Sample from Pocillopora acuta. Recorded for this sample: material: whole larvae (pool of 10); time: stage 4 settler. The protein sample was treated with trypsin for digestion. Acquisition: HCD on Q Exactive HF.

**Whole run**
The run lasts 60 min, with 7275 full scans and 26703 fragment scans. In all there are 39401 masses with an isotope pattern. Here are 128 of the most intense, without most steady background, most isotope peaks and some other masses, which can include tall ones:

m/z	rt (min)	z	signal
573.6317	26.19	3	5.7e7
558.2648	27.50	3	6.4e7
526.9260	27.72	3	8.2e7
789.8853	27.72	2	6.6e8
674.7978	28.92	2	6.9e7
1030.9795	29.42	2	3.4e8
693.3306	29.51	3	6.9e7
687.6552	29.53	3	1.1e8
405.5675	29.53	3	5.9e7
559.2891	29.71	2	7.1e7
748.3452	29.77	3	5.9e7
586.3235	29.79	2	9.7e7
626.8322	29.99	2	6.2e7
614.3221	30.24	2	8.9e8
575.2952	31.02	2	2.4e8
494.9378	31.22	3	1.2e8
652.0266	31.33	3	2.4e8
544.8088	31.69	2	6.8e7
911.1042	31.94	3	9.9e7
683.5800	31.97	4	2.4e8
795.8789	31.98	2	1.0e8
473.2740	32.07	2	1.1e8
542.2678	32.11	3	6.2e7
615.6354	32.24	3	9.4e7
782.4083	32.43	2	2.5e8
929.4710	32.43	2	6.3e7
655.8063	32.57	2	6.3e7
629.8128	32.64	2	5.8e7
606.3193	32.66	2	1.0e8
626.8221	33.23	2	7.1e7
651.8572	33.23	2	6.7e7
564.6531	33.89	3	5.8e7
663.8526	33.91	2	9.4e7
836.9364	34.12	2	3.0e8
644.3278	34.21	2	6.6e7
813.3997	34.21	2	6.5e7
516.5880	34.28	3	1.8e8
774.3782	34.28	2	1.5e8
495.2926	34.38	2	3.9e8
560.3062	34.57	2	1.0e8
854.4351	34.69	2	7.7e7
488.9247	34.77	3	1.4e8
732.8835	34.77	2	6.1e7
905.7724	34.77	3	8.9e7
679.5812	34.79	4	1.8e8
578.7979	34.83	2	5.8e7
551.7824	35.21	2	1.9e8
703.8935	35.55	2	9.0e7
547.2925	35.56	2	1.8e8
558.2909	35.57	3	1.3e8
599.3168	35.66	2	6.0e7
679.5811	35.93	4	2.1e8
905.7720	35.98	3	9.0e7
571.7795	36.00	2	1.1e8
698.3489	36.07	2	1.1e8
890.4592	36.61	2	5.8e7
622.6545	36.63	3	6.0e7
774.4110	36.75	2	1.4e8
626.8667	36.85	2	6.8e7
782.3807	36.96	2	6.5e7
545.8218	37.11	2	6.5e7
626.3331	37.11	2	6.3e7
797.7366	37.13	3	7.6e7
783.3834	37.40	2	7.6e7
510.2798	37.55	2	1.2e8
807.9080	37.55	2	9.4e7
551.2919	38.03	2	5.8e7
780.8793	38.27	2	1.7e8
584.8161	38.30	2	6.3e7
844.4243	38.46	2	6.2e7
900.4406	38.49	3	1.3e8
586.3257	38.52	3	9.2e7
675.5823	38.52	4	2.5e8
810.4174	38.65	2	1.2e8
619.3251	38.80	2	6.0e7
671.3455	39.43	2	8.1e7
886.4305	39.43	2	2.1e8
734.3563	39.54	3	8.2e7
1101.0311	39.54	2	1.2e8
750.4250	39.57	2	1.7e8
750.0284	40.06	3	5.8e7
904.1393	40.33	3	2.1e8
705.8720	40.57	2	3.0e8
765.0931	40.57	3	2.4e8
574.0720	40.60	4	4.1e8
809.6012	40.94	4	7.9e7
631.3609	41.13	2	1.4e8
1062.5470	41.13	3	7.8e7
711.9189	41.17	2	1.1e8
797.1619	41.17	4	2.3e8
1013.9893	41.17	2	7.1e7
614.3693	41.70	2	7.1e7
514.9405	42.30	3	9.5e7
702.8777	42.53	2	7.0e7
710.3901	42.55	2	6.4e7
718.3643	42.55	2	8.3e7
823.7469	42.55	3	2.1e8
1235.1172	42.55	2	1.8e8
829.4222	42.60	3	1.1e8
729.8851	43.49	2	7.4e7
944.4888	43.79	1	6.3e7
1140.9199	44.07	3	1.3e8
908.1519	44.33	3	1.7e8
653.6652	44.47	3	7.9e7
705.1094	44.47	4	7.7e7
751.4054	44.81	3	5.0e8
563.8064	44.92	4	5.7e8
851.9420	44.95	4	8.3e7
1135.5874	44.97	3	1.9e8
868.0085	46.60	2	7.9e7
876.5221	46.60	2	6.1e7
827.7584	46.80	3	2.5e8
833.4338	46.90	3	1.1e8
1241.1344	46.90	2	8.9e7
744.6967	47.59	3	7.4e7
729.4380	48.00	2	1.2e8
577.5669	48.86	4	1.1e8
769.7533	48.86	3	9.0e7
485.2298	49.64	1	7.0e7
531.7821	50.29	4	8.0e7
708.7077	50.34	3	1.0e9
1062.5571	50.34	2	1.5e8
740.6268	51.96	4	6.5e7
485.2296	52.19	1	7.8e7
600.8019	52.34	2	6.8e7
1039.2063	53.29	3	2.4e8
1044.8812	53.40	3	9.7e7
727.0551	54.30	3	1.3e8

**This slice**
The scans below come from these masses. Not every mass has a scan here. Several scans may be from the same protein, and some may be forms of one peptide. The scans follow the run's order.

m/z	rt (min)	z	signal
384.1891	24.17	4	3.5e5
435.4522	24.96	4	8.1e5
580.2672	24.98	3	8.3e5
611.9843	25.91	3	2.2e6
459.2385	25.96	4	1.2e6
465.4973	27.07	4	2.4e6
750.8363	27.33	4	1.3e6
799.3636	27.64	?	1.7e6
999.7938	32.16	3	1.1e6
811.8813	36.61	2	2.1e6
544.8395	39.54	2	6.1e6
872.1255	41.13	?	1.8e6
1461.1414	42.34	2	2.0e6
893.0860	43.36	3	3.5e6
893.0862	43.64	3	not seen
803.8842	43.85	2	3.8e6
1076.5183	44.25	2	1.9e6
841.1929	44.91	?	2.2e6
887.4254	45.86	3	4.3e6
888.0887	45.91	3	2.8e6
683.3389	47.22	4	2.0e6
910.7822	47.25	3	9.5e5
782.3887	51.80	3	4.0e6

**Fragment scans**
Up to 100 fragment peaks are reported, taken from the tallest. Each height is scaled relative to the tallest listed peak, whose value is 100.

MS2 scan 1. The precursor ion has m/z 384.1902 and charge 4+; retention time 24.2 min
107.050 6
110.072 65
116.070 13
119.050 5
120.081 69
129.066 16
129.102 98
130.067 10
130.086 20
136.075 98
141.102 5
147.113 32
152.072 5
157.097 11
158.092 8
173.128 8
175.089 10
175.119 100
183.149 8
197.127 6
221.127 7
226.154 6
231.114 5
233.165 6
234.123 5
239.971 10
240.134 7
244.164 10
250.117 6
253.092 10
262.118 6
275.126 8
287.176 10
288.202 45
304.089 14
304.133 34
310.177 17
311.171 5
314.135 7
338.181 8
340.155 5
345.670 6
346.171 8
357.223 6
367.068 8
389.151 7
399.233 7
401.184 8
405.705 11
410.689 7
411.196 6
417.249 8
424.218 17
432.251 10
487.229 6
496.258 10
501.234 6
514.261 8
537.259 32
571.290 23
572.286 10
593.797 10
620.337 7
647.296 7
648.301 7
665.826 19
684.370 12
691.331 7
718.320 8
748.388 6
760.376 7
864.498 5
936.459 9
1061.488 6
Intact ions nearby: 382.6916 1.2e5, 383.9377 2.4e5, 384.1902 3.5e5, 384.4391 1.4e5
Proposed sequence: MAGSLHDHIFNYK via the M+1 peak
Conf.: firm, 99%
Peaks accounted for: 129.10 is y1-H2O | 136.08 is imm. Y | 120.08 is imm. F | 110.07 is imm. H | 537.26 is y8^2 | 147.11 is y1 | 571.29 is y4 | 130.09 is y1-NH3 | 665.83 is y11^2 | 310.18 is y2 | 424.22 is y3 | 684.37 is y5 | 175.09 is a2 | 593.80 is y9^2 | 936.46 is y7 | 338.18 is int SLH

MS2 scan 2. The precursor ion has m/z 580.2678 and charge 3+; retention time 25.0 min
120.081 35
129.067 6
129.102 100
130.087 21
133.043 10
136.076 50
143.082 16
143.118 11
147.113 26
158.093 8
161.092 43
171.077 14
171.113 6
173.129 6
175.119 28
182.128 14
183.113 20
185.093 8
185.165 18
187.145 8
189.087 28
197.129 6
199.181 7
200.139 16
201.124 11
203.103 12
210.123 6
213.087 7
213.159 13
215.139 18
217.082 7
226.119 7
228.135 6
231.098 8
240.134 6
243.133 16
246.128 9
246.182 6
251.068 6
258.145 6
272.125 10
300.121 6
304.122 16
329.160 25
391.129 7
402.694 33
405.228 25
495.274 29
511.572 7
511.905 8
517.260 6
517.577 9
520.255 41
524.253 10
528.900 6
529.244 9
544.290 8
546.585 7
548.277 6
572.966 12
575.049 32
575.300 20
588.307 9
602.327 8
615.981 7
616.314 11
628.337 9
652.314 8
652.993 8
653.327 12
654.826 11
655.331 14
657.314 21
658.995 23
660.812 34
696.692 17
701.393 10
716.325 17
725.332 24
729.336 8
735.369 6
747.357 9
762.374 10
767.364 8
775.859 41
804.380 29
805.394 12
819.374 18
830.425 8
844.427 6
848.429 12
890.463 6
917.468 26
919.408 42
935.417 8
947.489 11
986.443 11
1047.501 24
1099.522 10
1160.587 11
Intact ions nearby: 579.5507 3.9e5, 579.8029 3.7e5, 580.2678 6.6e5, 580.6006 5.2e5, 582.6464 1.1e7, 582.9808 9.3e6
Proposed sequence: TSTEC[+57.0215]LKDFHDMVR
Conf.: firm, 99%
Peaks accounted for: 161.09 is a2 | 919.41 is y7 | 520.26 is y4 | 775.86 is y12^2 | 120.08 is imm. F | 660.81 is y10^2 | 402.69 is y6^2 | 804.38 is y6 | 175.12 is y1 | 189.09 is b2 | 405.23 is y3 | 329.16 is y5^2 | 1047.50 is y8 | 725.33 is y11^2 | 657.31 is y5 | 819.37 is y13^2 | 716.33 is y11-H2O^2 | 171.08 is b2-H2O | 1160.59 is y9 | 524.25 is y8^2 | 272.13 is b3-H2O | 133.04 is imm. C(cam) | 517.58 is y12^3 | 158.09 is y1-NH3 | 935.42 is b8 | 391.13 is int TEC[+57.0215] | 546.59 is y13^3

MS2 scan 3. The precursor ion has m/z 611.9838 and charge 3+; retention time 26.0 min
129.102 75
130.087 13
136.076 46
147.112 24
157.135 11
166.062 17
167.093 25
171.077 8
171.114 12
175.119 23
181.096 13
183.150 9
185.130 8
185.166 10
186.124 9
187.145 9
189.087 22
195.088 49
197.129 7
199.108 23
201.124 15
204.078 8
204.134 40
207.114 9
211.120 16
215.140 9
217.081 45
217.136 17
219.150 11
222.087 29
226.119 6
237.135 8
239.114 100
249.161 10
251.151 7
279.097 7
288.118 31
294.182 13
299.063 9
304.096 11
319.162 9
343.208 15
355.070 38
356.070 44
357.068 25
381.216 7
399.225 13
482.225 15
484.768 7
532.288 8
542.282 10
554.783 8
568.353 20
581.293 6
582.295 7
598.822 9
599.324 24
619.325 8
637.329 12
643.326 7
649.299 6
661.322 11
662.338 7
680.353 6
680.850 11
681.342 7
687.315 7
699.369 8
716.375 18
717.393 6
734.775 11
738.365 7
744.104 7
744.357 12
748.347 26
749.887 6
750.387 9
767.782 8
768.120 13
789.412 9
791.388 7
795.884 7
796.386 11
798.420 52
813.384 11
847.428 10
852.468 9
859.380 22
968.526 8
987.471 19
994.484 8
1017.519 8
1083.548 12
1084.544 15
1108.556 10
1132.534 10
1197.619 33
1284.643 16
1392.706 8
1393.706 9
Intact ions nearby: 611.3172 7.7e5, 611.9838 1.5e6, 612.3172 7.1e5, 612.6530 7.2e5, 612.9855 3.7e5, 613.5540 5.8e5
Proposed sequence: SEALAYLDTNNAPKPAR via the M+3 peak
Conf.: good, 95%
Peaks accounted for: 136.08 is imm. Y | 217.08 is b2 | 288.12 is b3 | 599.32 is y11^2 M+1 | 175.12 is y1 | 189.09 is a2 | 568.35 is y5 | 1084.54 is y10 M+1 | 343.21 is y3 | 1083.55 is y10 | 680.85 is y12^2 M+1 | 542.28 is y10^2 | 598.82 is y11^2 | 968.53 is y9 | 484.77 is y9^2 | 680.35 is y12^2

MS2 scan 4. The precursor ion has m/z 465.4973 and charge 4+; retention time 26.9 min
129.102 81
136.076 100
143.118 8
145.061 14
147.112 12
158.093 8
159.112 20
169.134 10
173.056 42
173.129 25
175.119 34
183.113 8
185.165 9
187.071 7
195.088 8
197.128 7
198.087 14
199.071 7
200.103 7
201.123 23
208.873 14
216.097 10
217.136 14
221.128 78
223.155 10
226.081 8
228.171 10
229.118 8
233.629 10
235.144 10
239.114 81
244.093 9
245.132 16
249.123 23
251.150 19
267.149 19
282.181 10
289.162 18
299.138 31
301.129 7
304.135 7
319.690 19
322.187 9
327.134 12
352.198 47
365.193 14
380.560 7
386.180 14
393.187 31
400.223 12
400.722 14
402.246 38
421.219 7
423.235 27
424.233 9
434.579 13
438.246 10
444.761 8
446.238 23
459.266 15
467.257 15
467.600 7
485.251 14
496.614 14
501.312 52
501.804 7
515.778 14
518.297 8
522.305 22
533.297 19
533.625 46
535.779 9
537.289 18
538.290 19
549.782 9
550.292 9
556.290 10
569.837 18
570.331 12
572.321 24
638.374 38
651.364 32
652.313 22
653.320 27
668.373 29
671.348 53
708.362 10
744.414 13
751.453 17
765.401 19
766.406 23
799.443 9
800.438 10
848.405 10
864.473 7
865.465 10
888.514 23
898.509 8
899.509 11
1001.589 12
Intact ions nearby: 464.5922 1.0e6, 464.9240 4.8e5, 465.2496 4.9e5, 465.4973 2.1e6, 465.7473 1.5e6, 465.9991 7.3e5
Proposed sequence: DGAQSVYHLHIHVIGGR
Conf.: firm, 99%
Peaks accounted for: 136.08 is imm. Y | 501.31 is y5 | 173.06 is b2 | 402.25 is y4 | 638.37 is y6 | 175.12 is y1 | 651.36 is y11^2 | 888.51 is y8 | 319.69 is y6^2 | 289.16 is y3 | 569.84 is y10^2 | 751.45 is y7 | 496.61 is y13^3 | 145.06 is a2 | 744.41 is y13^2 | 434.58 is y11^3 | 216.10 is a3 | 244.09 is b3 | 799.44 is y14-H2O^2 | 444.76 is y8^2 | 158.09 is y1-NH3 | 226.08 is b3-H2O | 467.60 is y12^3
Likely interfering peptide: THFVAEGEVTFR, charge 3, m/z 464.90; its peaks: 239.11 is b2 | 322.19 is y2 | 386.18 is b3 | 423.24 is y3 | 485.25 is b4 | 522.31 is y4 | 556.29 is b5 | 708.36 is y6

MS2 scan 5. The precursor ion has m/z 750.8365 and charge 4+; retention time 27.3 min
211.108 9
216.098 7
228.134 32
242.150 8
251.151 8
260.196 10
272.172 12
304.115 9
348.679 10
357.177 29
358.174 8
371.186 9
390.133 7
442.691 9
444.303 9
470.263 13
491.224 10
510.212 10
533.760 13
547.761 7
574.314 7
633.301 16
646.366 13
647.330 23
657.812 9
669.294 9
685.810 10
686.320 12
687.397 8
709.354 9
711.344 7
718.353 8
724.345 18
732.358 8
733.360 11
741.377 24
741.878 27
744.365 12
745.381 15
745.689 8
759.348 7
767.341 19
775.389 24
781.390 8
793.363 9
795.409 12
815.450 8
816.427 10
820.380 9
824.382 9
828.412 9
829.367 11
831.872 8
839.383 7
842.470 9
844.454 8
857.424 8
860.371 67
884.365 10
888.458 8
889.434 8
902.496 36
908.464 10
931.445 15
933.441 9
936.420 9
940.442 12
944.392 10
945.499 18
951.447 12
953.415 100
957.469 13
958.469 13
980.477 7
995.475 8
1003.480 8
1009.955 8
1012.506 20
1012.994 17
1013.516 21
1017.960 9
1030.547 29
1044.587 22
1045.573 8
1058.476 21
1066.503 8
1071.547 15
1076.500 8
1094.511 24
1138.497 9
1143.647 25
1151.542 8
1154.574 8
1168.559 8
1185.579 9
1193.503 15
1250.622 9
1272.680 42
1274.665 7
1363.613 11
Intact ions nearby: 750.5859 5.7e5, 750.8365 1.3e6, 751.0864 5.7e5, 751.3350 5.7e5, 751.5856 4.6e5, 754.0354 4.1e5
Proposed sequence: M[+15.9949]DKHPVC[+57.0215]PIWGEYGYC[+57.0215]QTDSDIRR via the M+1 peak
Conf.: good, 90%
Peaks accounted for: 953.42 is y15^2 | 860.37 is y14^2 | 1094.51 is b9 | 1058.48 is y17^2 | 767.34 is y12^2 | 724.35 is b6 | 646.37 is y5 | 744.37 is y6-NH3 | 685.81 is y11^2 | 884.37 is b7 | 491.22 is b8^2 | 510.21 is b4-H2O | 304.12 is int TDS | 820.38 is b7-CH4SO | 444.30 is y3 | 442.69 is b7^2 | 1138.50 is y18^2 | 1009.96 is y16^2 | 831.87 is y13^2 | 1076.50 is b9-H2O | 547.76 is b9^2

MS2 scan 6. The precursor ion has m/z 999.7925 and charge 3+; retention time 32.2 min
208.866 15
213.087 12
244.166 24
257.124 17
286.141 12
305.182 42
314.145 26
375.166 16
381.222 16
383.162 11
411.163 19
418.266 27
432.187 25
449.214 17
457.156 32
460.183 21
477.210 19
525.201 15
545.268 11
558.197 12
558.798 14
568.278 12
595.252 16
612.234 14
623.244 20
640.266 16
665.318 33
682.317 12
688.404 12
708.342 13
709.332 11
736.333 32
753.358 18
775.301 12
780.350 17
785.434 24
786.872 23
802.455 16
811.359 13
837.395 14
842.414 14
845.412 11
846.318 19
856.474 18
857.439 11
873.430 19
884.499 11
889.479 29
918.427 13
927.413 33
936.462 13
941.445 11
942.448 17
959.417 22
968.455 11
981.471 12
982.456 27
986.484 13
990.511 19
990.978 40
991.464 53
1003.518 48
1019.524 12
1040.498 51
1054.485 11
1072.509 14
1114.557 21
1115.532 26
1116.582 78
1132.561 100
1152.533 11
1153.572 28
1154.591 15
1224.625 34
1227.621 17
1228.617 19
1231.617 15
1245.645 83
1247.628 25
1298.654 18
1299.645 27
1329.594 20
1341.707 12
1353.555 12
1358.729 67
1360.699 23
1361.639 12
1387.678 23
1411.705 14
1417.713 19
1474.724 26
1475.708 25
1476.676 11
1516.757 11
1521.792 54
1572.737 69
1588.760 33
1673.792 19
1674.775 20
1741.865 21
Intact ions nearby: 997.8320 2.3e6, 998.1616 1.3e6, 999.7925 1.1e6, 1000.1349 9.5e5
Proposed sequence: TTTSGYAQTTFYTPDEDPYAYQIHPK via the M+2 peak
Conf.: fair, 80%
Other possibilities: TTTSGYAQ[+0.9840]TTFYTPDEDPYAYQIHPK via the M+1 peak - speculative, 10%
The extra dalton could be deamidation or an isotope peak.
Peaks accounted for (first sequence): 1116.58 is y9 | 1572.74 is y13 | 1475.71 is y12 | 244.17 is y2 | 785.43 is y6 | 786.87 is y13^2 | 1673.79 is y14 | 856.47 is y7 | 381.22 is y3 | 1231.62 is y10 | 558.80 is y9^2 | 837.40 is y14^2 | 286.14 is b3-H2O | 1019.52 is y8 | 682.32 is b7

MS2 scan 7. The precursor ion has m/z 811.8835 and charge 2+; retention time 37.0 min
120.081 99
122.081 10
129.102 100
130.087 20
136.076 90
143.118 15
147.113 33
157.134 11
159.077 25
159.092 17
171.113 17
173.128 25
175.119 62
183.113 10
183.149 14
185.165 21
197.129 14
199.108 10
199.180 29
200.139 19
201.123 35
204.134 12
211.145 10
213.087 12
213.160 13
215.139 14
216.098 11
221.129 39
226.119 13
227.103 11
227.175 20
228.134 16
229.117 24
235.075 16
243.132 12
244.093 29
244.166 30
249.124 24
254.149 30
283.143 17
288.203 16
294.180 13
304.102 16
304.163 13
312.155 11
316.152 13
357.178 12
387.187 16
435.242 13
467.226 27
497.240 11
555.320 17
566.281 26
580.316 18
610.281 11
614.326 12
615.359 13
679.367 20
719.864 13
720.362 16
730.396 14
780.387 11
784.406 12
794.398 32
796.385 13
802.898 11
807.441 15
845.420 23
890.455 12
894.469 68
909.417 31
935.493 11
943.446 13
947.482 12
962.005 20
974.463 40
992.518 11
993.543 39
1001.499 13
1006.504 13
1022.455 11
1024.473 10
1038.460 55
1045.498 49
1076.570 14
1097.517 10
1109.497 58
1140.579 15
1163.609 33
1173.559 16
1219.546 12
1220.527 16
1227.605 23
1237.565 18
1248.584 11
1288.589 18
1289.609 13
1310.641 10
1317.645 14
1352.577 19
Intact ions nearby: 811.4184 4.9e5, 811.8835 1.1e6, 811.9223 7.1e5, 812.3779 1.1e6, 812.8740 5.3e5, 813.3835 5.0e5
Proposed sequence: TFM[+15.9949]SM[+15.9949]VSNLLYER
Conf.: firm, 99%
Peaks accounted for: 120.08 is imm. F | 136.08 is imm. Y | 894.47 is y7 | 175.12 is y1 | 993.54 is y8 | 221.13 is a2 | 1163.61 is y10-CH4SO | 467.23 is y3 | 249.12 is b2 | 1227.61 is y10 | 580.32 is y4 | 1140.58 is y9 | 807.44 is y6 | 304.16 is y2 | 1310.64 is y11-CH4SO
Likely interfering peptide: ASLDQAEDDIMM[+15.9949]LR, charge 2, m/z 812.37; its peaks: 159.08 is b2 | 288.20 is y2 | 387.19 is b4 | 435.24 is y3 | 566.28 is y4 | 679.37 is y5 | 794.40 is y6 | 909.42 is y7 | 1038.46 is y8 | 1109.50 is y9 | 1237.57 is y10

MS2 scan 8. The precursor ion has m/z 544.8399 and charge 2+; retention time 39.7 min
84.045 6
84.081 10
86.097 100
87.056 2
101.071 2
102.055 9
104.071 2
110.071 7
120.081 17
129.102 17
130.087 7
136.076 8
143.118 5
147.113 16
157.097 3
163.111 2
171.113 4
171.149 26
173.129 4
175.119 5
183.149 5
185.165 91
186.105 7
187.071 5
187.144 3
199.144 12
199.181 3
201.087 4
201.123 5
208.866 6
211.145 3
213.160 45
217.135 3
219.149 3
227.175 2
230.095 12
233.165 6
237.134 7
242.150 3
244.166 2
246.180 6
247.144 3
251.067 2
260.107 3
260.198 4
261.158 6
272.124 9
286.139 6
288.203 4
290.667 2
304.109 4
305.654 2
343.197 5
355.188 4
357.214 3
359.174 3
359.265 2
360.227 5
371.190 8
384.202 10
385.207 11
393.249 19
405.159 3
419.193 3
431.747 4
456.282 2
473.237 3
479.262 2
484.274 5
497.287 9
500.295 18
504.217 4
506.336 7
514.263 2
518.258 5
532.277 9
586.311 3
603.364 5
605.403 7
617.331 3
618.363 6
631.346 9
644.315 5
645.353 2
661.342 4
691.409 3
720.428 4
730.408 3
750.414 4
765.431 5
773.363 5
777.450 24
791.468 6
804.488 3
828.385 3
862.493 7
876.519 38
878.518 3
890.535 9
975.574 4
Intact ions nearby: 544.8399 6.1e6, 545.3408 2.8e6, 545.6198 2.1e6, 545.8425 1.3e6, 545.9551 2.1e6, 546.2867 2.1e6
Proposed sequence: LVVGDVIFVK
Conf.: firm, 99%
Peaks accounted for: 86.10 is imm. L/I | 185.17 is a2 | 213.16 is b2 | 876.52 is y8 | 171.15 is int VV-CO | 777.45 is y7 | 393.25 is y3 | 120.08 is imm. F | 129.10 is y1-H2O | 147.11 is y1 | 199.14 is int VV | 385.21 is int GDVI | 84.08 is imm. K-NH3 | 272.12 is int VGD | 371.19 is int VVGD | 605.40 is y5 | 130.09 is y1-NH3 | 506.34 is y4 | 246.18 is y2 | 233.17 is int IF-CO | 261.16 is int IF | 484.27 is b5 | 360.23 is int VIF | 720.43 is y6 | 157.10 is int VG | 247.14 is int FV | 219.15 is int FV-CO | 456.28 is a5
Likely interfering peptide: VHFLM[+15.9949]EPFC[+57.0215]VVLK, charge 3, m/z 545.62; its peaks: 237.13 is b2 | 260.20 is y2 | 359.27 is y3 | 384.20 is b3 | 497.29 is b4 | 618.36 is y5 | 765.43 is y6 | 773.36 is b6

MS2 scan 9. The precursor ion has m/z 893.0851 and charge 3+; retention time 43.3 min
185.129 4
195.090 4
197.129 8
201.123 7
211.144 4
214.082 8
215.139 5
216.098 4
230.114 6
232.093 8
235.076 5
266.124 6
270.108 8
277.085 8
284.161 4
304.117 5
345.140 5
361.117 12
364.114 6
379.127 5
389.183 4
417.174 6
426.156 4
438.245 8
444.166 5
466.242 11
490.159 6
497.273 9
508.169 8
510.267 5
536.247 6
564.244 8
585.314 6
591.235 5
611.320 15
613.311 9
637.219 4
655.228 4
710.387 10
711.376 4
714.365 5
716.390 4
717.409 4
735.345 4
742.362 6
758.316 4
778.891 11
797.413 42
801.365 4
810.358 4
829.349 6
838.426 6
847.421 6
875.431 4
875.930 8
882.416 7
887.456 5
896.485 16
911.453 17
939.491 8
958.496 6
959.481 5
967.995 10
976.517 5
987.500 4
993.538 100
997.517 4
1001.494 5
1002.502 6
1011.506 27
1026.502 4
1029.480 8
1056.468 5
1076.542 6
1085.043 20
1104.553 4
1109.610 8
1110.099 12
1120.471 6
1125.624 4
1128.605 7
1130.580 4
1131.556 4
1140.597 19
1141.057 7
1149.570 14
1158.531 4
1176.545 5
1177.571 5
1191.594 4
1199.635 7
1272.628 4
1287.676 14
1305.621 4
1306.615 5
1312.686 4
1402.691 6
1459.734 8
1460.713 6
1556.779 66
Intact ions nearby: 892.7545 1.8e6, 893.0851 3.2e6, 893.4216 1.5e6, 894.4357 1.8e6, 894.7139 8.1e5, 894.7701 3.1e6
Proposed sequence: SGSM[+15.9949]EFSIAGHPGDFFPVSVTFTSR via the M+1 peak
Conf.: firm, 99%
Peaks accounted for: 993.54 is y9 | 1556.78 is y14 | 797.41 is y7 | 1011.51 is y19^2 | 1085.04 is y20^2 | 1140.60 is y10 | 911.45 is y17^2 | 896.49 is y8 | 611.32 is y5 | 1149.57 is y21^2 | 1287.68 is y11 | 361.12 is b4-H2O | 778.89 is y14^2 | 710.39 is y6 | 968.00 is y18^2 | 497.27 is y9^2 | 232.09 is b3 | 270.11 is int PGD | 214.08 is b3-H2O | 508.17 is b5 | 277.09 is int M[+15.9949]E | 1459.73 is y13 | 197.13 is int PV | 875.93 is y16^2 | 564.24 is int PGDFF | 1141.06 is y21-NH3^2 | 201.12 is int SI | 1002.50 is y19-H2O^2 | 1402.69 is y12 | 1120.47 is b11 | 417.17 is int PGDF | 847.42 is y15^2 | 266.12 is int AGH | 1076.54 is y20-NH3^2 | 490.16 is b5-H2O | 838.43 is y15-H2O^2 | 235.08 is int SM[+15.9949] | 959.48 is y18-NH3^2 | 379.13 is b4 | 976.52 is y9-NH3 | 510.27 is y4 | 637.22 is b6-H2O | 185.13 is int IA | 195.09 is int GH | 284.16 is int PVS

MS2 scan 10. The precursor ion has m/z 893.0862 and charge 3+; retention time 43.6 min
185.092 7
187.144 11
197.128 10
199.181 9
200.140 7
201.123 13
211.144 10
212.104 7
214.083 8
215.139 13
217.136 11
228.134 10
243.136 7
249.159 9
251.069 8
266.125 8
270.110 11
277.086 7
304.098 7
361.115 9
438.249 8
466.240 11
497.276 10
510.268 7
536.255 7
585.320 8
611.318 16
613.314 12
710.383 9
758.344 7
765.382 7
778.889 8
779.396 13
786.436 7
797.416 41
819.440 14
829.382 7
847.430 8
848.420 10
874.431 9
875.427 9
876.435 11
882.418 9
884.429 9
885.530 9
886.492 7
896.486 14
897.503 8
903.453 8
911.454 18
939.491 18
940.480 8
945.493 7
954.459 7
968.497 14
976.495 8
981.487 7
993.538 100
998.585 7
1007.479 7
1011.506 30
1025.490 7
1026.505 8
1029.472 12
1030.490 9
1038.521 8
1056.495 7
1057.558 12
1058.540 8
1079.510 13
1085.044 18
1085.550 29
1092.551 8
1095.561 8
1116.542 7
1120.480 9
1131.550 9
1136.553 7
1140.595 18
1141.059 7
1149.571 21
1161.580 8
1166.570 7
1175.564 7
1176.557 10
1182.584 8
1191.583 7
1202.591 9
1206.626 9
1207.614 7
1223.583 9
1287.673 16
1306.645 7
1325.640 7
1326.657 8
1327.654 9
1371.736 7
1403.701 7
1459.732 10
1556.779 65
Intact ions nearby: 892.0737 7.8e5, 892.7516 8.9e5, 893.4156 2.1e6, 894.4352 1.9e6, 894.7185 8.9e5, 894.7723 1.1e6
Proposed sequence: SGSM[+15.9949]EFSIAGHPGDFFPVSVTFTSR via the M+1 peak
Conf.: firm, 99%
Peaks accounted for: 993.54 is y9 | 1556.78 is y14 | 797.42 is y7 | 1011.51 is y19^2 | 1085.55 is y20^2 M+1 | 1149.57 is y21^2 | 1085.04 is y20^2 | 1140.60 is y10 | 911.45 is y17^2 | 1287.67 is y11 | 611.32 is y5 | 896.49 is y8 | 201.12 is int SI | 779.40 is y7-H2O | 270.11 is int PGD | 497.28 is y9^2 | 1459.73 is y13 | 197.13 is int PV | 1120.48 is b11 | 710.38 is y6 | 361.12 is b4-H2O | 266.13 is int AGH | 778.89 is y14^2 | 847.43 is y15^2 | 214.08 is b3-H2O | 976.50 is y9-NH3 | 277.09 is int M[+15.9949]E | 510.27 is y4 | 1141.06 is y21-NH3^2

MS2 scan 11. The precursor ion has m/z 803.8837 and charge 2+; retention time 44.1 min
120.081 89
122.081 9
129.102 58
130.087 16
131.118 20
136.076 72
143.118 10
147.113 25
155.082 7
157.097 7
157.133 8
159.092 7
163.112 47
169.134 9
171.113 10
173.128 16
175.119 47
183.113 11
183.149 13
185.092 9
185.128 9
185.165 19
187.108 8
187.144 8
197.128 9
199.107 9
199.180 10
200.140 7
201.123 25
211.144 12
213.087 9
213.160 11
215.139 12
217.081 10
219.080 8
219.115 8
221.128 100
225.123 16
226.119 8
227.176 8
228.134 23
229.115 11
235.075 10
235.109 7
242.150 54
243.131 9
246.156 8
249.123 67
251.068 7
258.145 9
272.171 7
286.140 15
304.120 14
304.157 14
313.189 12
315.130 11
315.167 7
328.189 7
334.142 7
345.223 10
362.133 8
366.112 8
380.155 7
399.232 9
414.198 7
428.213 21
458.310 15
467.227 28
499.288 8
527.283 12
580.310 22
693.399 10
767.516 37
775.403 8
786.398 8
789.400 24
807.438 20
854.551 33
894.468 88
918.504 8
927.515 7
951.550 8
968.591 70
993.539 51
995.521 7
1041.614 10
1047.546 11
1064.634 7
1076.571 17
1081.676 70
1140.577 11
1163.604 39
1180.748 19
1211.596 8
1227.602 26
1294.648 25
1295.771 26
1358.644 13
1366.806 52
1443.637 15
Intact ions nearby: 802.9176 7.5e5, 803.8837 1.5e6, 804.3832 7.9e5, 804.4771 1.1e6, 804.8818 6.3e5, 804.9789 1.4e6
Against scan 7, the neutral mass is about 16.00 Da lighter. Recurring here: that scan's y1, y3, y4, y6, y7, y8, y9 and y10.
Proposed sequence: TFMSM[+15.9949]VSNLLYER
Conf.: firm, 99%
Peaks accounted for: 221.13 is a2 | 120.08 is imm. F | 894.47 is y7 | 136.08 is imm. Y | 249.12 is b2 | 993.54 is y8 | 175.12 is y1 | 1163.60 is y10-CH4SO | 467.23 is y3 | 1227.60 is y10 | 1294.65 is y11-CH4SO | 580.31 is y4 | 807.44 is y6 | 1076.57 is y9-CH4SO | 1358.64 is y11 | 1140.58 is y9 | 693.40 is y5 | 315.17 is int SNL | 334.14 is int SM[+15.9949]V

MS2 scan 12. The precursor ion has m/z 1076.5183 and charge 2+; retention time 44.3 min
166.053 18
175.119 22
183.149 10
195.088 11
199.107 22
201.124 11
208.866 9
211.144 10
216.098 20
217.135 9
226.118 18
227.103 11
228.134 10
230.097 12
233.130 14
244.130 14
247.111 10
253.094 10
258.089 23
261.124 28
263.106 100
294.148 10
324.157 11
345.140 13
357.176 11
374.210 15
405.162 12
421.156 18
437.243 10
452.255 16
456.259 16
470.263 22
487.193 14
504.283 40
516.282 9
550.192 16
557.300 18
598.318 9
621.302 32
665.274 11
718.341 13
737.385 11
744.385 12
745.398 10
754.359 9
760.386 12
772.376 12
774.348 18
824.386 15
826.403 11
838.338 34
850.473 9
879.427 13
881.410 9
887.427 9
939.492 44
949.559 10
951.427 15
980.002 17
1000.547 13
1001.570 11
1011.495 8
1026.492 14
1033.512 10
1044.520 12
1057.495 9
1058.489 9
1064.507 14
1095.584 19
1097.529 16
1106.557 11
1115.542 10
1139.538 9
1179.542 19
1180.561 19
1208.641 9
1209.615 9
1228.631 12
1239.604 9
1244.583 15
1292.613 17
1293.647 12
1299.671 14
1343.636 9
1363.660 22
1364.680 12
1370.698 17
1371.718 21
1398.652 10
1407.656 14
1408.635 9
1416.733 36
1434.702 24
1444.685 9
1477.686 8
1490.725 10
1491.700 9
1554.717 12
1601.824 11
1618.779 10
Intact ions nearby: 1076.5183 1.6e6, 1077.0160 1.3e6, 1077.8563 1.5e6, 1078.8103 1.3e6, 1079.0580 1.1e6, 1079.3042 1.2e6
Proposed sequence: TNEPYIAALDLIGC[+57.0215]PM[+15.9949]ETK
Conf.: firm, 99%
Peaks accounted for: 838.34 is y7 | 621.30 is y5 | 1434.70 is y13 | 1363.66 is y12 | 1371.72 is b13 | 216.10 is b2 | 1179.54 is y10 | 774.35 is y7-CH4SO | 1370.70 is y13-CH4SO | 1292.61 is y11 | 951.43 is y8 | 1064.51 is y9 | 345.14 is b3 | 718.34 is b6 | 1228.63 is y11-CH4SO | 1044.52 is precursor-CH4SO^2 | 1115.54 is y10-CH4SO | 887.43 is y8-CH4SO

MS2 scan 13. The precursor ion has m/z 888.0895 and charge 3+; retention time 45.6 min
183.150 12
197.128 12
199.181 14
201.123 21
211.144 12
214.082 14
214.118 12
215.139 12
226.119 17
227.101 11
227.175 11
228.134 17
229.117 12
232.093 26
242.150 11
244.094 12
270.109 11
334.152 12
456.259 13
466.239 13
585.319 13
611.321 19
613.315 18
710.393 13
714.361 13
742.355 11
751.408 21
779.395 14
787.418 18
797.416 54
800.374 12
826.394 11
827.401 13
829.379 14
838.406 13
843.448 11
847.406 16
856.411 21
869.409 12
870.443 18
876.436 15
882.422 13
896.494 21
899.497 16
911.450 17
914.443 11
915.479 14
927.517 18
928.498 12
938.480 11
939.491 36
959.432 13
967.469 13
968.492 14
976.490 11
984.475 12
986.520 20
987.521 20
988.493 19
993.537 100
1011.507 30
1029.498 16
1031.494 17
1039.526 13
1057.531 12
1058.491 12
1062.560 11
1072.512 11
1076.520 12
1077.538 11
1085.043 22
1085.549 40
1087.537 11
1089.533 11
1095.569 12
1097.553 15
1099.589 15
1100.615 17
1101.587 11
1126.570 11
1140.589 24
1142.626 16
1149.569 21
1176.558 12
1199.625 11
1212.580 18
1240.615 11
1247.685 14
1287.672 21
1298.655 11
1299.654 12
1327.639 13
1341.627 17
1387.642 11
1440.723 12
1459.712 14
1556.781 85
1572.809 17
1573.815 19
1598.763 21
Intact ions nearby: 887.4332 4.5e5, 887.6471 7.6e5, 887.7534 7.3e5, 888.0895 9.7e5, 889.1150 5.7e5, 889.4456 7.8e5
Proposed sequence: SGSMEFSIAGHPGDFFPVSVTFTSR via the M+2 peak
Conf.: firm, 99%
Peaks accounted for: 993.54 is y9 | 1556.78 is y14 | 797.42 is y7 | 1085.55 is y20^2 M+1 | 1011.51 is y19^2 | 232.09 is b3 | 1140.59 is y10 | 1085.04 is y20^2 | 1149.57 is y21^2 | 1287.67 is y11 | 896.49 is y8 | 611.32 is y5 | 911.45 is y17^2 | 847.41 is y15^2 | 1459.71 is y13 | 214.08 is b3-H2O | 779.40 is y7-H2O | 838.41 is y15-H2O^2 | 710.39 is y6 | 1076.52 is y20-NH3^2 | 976.49 is y9-NH3 | 270.11 is int PGD | 242.15 is int IAG

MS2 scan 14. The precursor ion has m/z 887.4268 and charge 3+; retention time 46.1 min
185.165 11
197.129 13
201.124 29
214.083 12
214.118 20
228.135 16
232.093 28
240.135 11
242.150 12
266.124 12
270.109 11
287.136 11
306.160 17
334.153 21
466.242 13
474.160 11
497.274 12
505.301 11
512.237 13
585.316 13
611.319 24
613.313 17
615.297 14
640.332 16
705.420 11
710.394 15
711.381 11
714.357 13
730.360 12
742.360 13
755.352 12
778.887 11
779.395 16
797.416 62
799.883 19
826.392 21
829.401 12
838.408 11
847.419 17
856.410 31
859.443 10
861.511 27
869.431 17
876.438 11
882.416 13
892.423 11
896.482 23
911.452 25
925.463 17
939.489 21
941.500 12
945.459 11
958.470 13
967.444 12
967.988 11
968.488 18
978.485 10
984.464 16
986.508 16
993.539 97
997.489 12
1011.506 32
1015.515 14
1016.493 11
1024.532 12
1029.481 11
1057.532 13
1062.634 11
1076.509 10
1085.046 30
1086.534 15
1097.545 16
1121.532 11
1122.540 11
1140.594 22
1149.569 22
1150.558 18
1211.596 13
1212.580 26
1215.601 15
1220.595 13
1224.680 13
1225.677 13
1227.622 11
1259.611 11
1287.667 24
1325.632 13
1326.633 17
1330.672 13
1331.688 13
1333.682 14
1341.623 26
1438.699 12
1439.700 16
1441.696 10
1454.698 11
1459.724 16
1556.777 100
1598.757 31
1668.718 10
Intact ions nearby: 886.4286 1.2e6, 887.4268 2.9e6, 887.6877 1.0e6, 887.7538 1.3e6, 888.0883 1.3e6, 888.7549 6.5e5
Proposed sequence: SGSMEFSIAGHPGDFFPVSVTFTSR
Conf.: good, 90%
Peaks accounted for: 1556.78 is y14 | 993.54 is y9 | 797.42 is y7 | 1011.51 is y19^2 | 1085.05 is y20^2 | 232.09 is b3 | 911.45 is y17^2 | 611.32 is y5 | 1287.67 is y11 | 896.48 is y8 | 1149.57 is y21^2 | 1140.59 is y10 | 968.49 is y18^2 M+1 | 306.16 is y5^2 | 847.42 is y15^2 | 1459.72 is y13 | 779.40 is y7-H2O | 710.39 is y6 | 266.12 is int AGH | 214.08 is b3-H2O | 730.36 is y13^2 | 242.15 is int IAG | 497.27 is y9^2 | 474.16 is b5-H2O | 778.89 is y14^2 | 838.41 is y15-H2O^2 | 270.11 is int PGD | 967.99 is y18^2 | 1076.51 is y20-NH3^2 | 1441.70 is y13-H2O

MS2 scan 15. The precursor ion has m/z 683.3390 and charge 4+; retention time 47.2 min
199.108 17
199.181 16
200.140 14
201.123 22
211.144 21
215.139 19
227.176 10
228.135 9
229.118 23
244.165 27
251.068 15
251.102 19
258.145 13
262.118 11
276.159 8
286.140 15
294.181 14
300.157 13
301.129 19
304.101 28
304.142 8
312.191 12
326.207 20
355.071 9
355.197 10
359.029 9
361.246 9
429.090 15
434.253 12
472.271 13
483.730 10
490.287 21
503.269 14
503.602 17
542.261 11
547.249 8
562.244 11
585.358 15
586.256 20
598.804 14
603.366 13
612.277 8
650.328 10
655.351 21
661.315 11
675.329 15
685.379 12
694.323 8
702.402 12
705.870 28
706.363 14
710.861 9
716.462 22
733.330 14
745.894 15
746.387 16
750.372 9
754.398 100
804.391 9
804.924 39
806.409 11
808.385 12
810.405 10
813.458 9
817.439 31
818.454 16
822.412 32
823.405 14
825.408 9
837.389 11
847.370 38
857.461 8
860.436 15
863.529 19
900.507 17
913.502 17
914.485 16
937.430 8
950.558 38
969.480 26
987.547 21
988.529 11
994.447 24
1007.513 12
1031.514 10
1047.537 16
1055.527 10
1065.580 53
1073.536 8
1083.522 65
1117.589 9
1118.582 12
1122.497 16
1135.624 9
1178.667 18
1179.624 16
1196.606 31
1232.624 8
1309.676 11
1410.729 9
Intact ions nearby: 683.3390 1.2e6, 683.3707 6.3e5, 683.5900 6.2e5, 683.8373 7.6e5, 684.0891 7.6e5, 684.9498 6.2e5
Proposed sequence: DAVYHFNFQTPTLLNFFNREEK
Conf.: firm, 99%
Peaks accounted for: 754.40 is y12^2 | 1083.52 is y8 | 804.92 is y13^2 | 847.37 is b7 | 822.41 is y6 | 1196.61 is y9 | 705.87 is y11^2 | 969.48 is y7 | 994.45 is b8 | 655.35 is y10^2 | 586.26 is b5 | 503.60 is y12^3 M+1 | 1122.50 is b9 | 860.44 is y14-NH3^2 | 745.89 is y12-NH3^2 | 675.33 is y5 | 286.14 is b3 | 598.80 is y9^2 | 294.18 is int PTL-H2O | 503.27 is y12^3 | 733.33 is b6 | 258.15 is a3 | 300.16 is int TPT | 312.19 is int PTL | 1309.68 is y10 | 562.24 is int YHFN | 542.26 is y8^2 | 804.39 is y6-H2O | 1410.73 is y11 | 276.16 is y2 | 612.28 is b10^2

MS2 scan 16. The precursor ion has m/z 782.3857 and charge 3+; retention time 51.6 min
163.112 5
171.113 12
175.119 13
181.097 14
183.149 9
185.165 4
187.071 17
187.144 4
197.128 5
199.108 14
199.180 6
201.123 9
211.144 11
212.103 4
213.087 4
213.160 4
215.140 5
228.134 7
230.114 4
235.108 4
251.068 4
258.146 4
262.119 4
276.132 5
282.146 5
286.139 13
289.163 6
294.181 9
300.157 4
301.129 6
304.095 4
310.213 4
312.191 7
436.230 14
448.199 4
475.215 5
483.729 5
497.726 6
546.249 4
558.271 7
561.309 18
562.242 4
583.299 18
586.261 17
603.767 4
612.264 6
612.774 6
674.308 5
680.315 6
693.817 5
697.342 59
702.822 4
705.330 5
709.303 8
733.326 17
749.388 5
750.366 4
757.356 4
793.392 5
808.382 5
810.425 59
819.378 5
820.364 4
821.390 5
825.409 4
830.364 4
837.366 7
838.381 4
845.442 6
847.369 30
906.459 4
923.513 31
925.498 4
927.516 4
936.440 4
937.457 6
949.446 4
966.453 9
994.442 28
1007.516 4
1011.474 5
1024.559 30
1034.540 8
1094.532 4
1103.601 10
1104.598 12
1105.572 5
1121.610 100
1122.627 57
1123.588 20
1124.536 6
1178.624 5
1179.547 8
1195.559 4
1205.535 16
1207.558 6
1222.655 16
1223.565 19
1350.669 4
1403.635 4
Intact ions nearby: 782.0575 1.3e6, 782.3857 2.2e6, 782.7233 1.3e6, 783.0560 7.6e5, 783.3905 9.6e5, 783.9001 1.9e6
Proposed sequence: DAVYHFNFQTPTLLNFFNR via the M+1 peak
Conf.: good, 90%
Peaks accounted for: 1121.61 is y9 | 810.43 is y6 | 697.34 is y5 | 923.51 is y7 | 1024.56 is y8 | 847.37 is b7 | 994.44 is b8 | 583.30 is y4 | 561.31 is y9^2 | 586.26 is b5 | 733.33 is b6 | 187.07 is b2 | 1205.54 is b10-H2O | 1222.66 is y10 | 199.11 is int TP | 436.23 is y3 | 181.10 is int TP-H2O | 286.14 is b3 | 175.12 is y1 | 171.11 is int AV | 1104.60 is y9-H2O M+1 | 1103.60 is y9-H2O | 294.18 is int PTL-H2O | 966.45 is a8 | 558.27 is a5 | 312.19 is int PTL | 228.13 is int LN | 680.32 is y5-NH3 | 301.13 is int YH | 289.16 is y2 | 497.73 is b8^2 | 197.13 is int TL-H2O | 749.39 is y12^2 | 215.14 is int TL | 276.13 is int FQ | 282.15 is int TPT-H2O | 793.39 is y6-NH3 | 819.38 is a7 | 562.24 is int YHFN | 1403.64 is b12-H2O | 262.12 is int FN | 448.20 is int YHF | 187.14 is int TL-CO | 702.82 is b12-NH3^2 | 603.77 is b10-NH3^2 | 212.10 is int QT-H2O | 258.15 is a3 | 300.16 is int TPT | 546.25 is int HFNF | 230.11 is int QT

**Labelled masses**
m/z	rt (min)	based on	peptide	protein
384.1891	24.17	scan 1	MAGSLHDHIFNYK via the M+1 peak	Amine oxidase (A0A3M6V3K4)
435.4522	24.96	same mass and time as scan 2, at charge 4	TSTEC[+57.0215]LKDFHDMVR	ShKT domain-containing protein (A0A3M6T4R0)
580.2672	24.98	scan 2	TSTEC[+57.0215]LKDFHDMVR	ShKT domain-containing protein (A0A3M6T4R0)
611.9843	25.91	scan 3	SEALAYLDTNNAPKPAR via the M+3 peak	Amine oxidase (A0A3M6V3K4)
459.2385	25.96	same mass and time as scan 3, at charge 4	SEALAYLDTNNAPKPAR via the M+3 peak	Amine oxidase (A0A3M6V3K4)
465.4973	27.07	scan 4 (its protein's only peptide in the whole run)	DGAQSVYHLHIHVIGGR	HIT domain-containing protein (A0A3M6U606) (rests on one peptide)
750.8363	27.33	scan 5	M[+15.9949]DKHPVC[+57.0215]PIWGEYGYC[+57.0215]QTDSDIRR via the M+1 peak	ShKT domain-containing protein (A0A3M6T4R0)
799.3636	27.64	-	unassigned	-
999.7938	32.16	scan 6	TTTSGYAQTTFYTPDEDPYAYQIHPK via the M+2 peak (uncertain)	Amine oxidase (A0A3M6V3K4)
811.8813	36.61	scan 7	TFM[+15.9949]SM[+15.9949]VSNLLYER	Proteasome subunit beta (A0A3M6TXZ7)
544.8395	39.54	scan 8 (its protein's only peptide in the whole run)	LVVGDVIFVK	Cation-transporting P-type ATPase N-terminal domain-containing protein (A0A3M6TVM5) (rests on one peptide)
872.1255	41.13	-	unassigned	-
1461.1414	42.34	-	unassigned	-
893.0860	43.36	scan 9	SGSM[+15.9949]EFSIAGHPGDFFPVSVTFTSR via the M+1 peak	Coatomer subunit delta (A0A3M6TNT3)
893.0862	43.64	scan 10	SGSM[+15.9949]EFSIAGHPGDFFPVSVTFTSR via the M+1 peak	Coatomer subunit delta (A0A3M6TNT3)
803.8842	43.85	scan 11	TFMSM[+15.9949]VSNLLYER	Proteasome subunit beta (A0A3M6TXZ7)
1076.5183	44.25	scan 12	TNEPYIAALDLIGC[+57.0215]PM[+15.9949]ETK	Proteasome subunit beta (A0A3M6TXZ7)
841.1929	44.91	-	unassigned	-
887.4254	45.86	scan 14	SGSMEFSIAGHPGDFFPVSVTFTSR	Coatomer subunit delta (A0A3M6TNT3)
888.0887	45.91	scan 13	SGSMEFSIAGHPGDFFPVSVTFTSR via the M+2 peak	Coatomer subunit delta (A0A3M6TNT3)
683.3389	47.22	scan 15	DAVYHFNFQTPTLLNFFNREEK	Amine oxidase (A0A3M6V3K4)
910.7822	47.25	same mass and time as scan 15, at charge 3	DAVYHFNFQTPTLLNFFNREEK	Amine oxidase (A0A3M6V3K4)
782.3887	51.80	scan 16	DAVYHFNFQTPTLLNFFNR via the M+1 peak	Amine oxidase (A0A3M6V3K4)

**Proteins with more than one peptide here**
- Scans 1, 3, 6, 15 and 16: 5 peptides of Amine oxidase (pdam_00001437, A0A3M6V3K4, Pocillopora damicornis). These scans cover residues 123-139, 517-555 and 602-623 of its 793 residues.
- Scans 2 and 5: 2 peptides of ShKT domain-containing protein (pdam_00003792, A0A3M6T4R0, Pocillopora damicornis). These scans cover residues 91-104 and 166-189 of its 286 residues.
- Scans 7, 11 and 12: 2 peptides of Proteasome subunit beta (pdam_00000664, A0A3M6TXZ7, Pocillopora damicornis). These scans cover residues 86-98 and 116-134 of its 205 residues.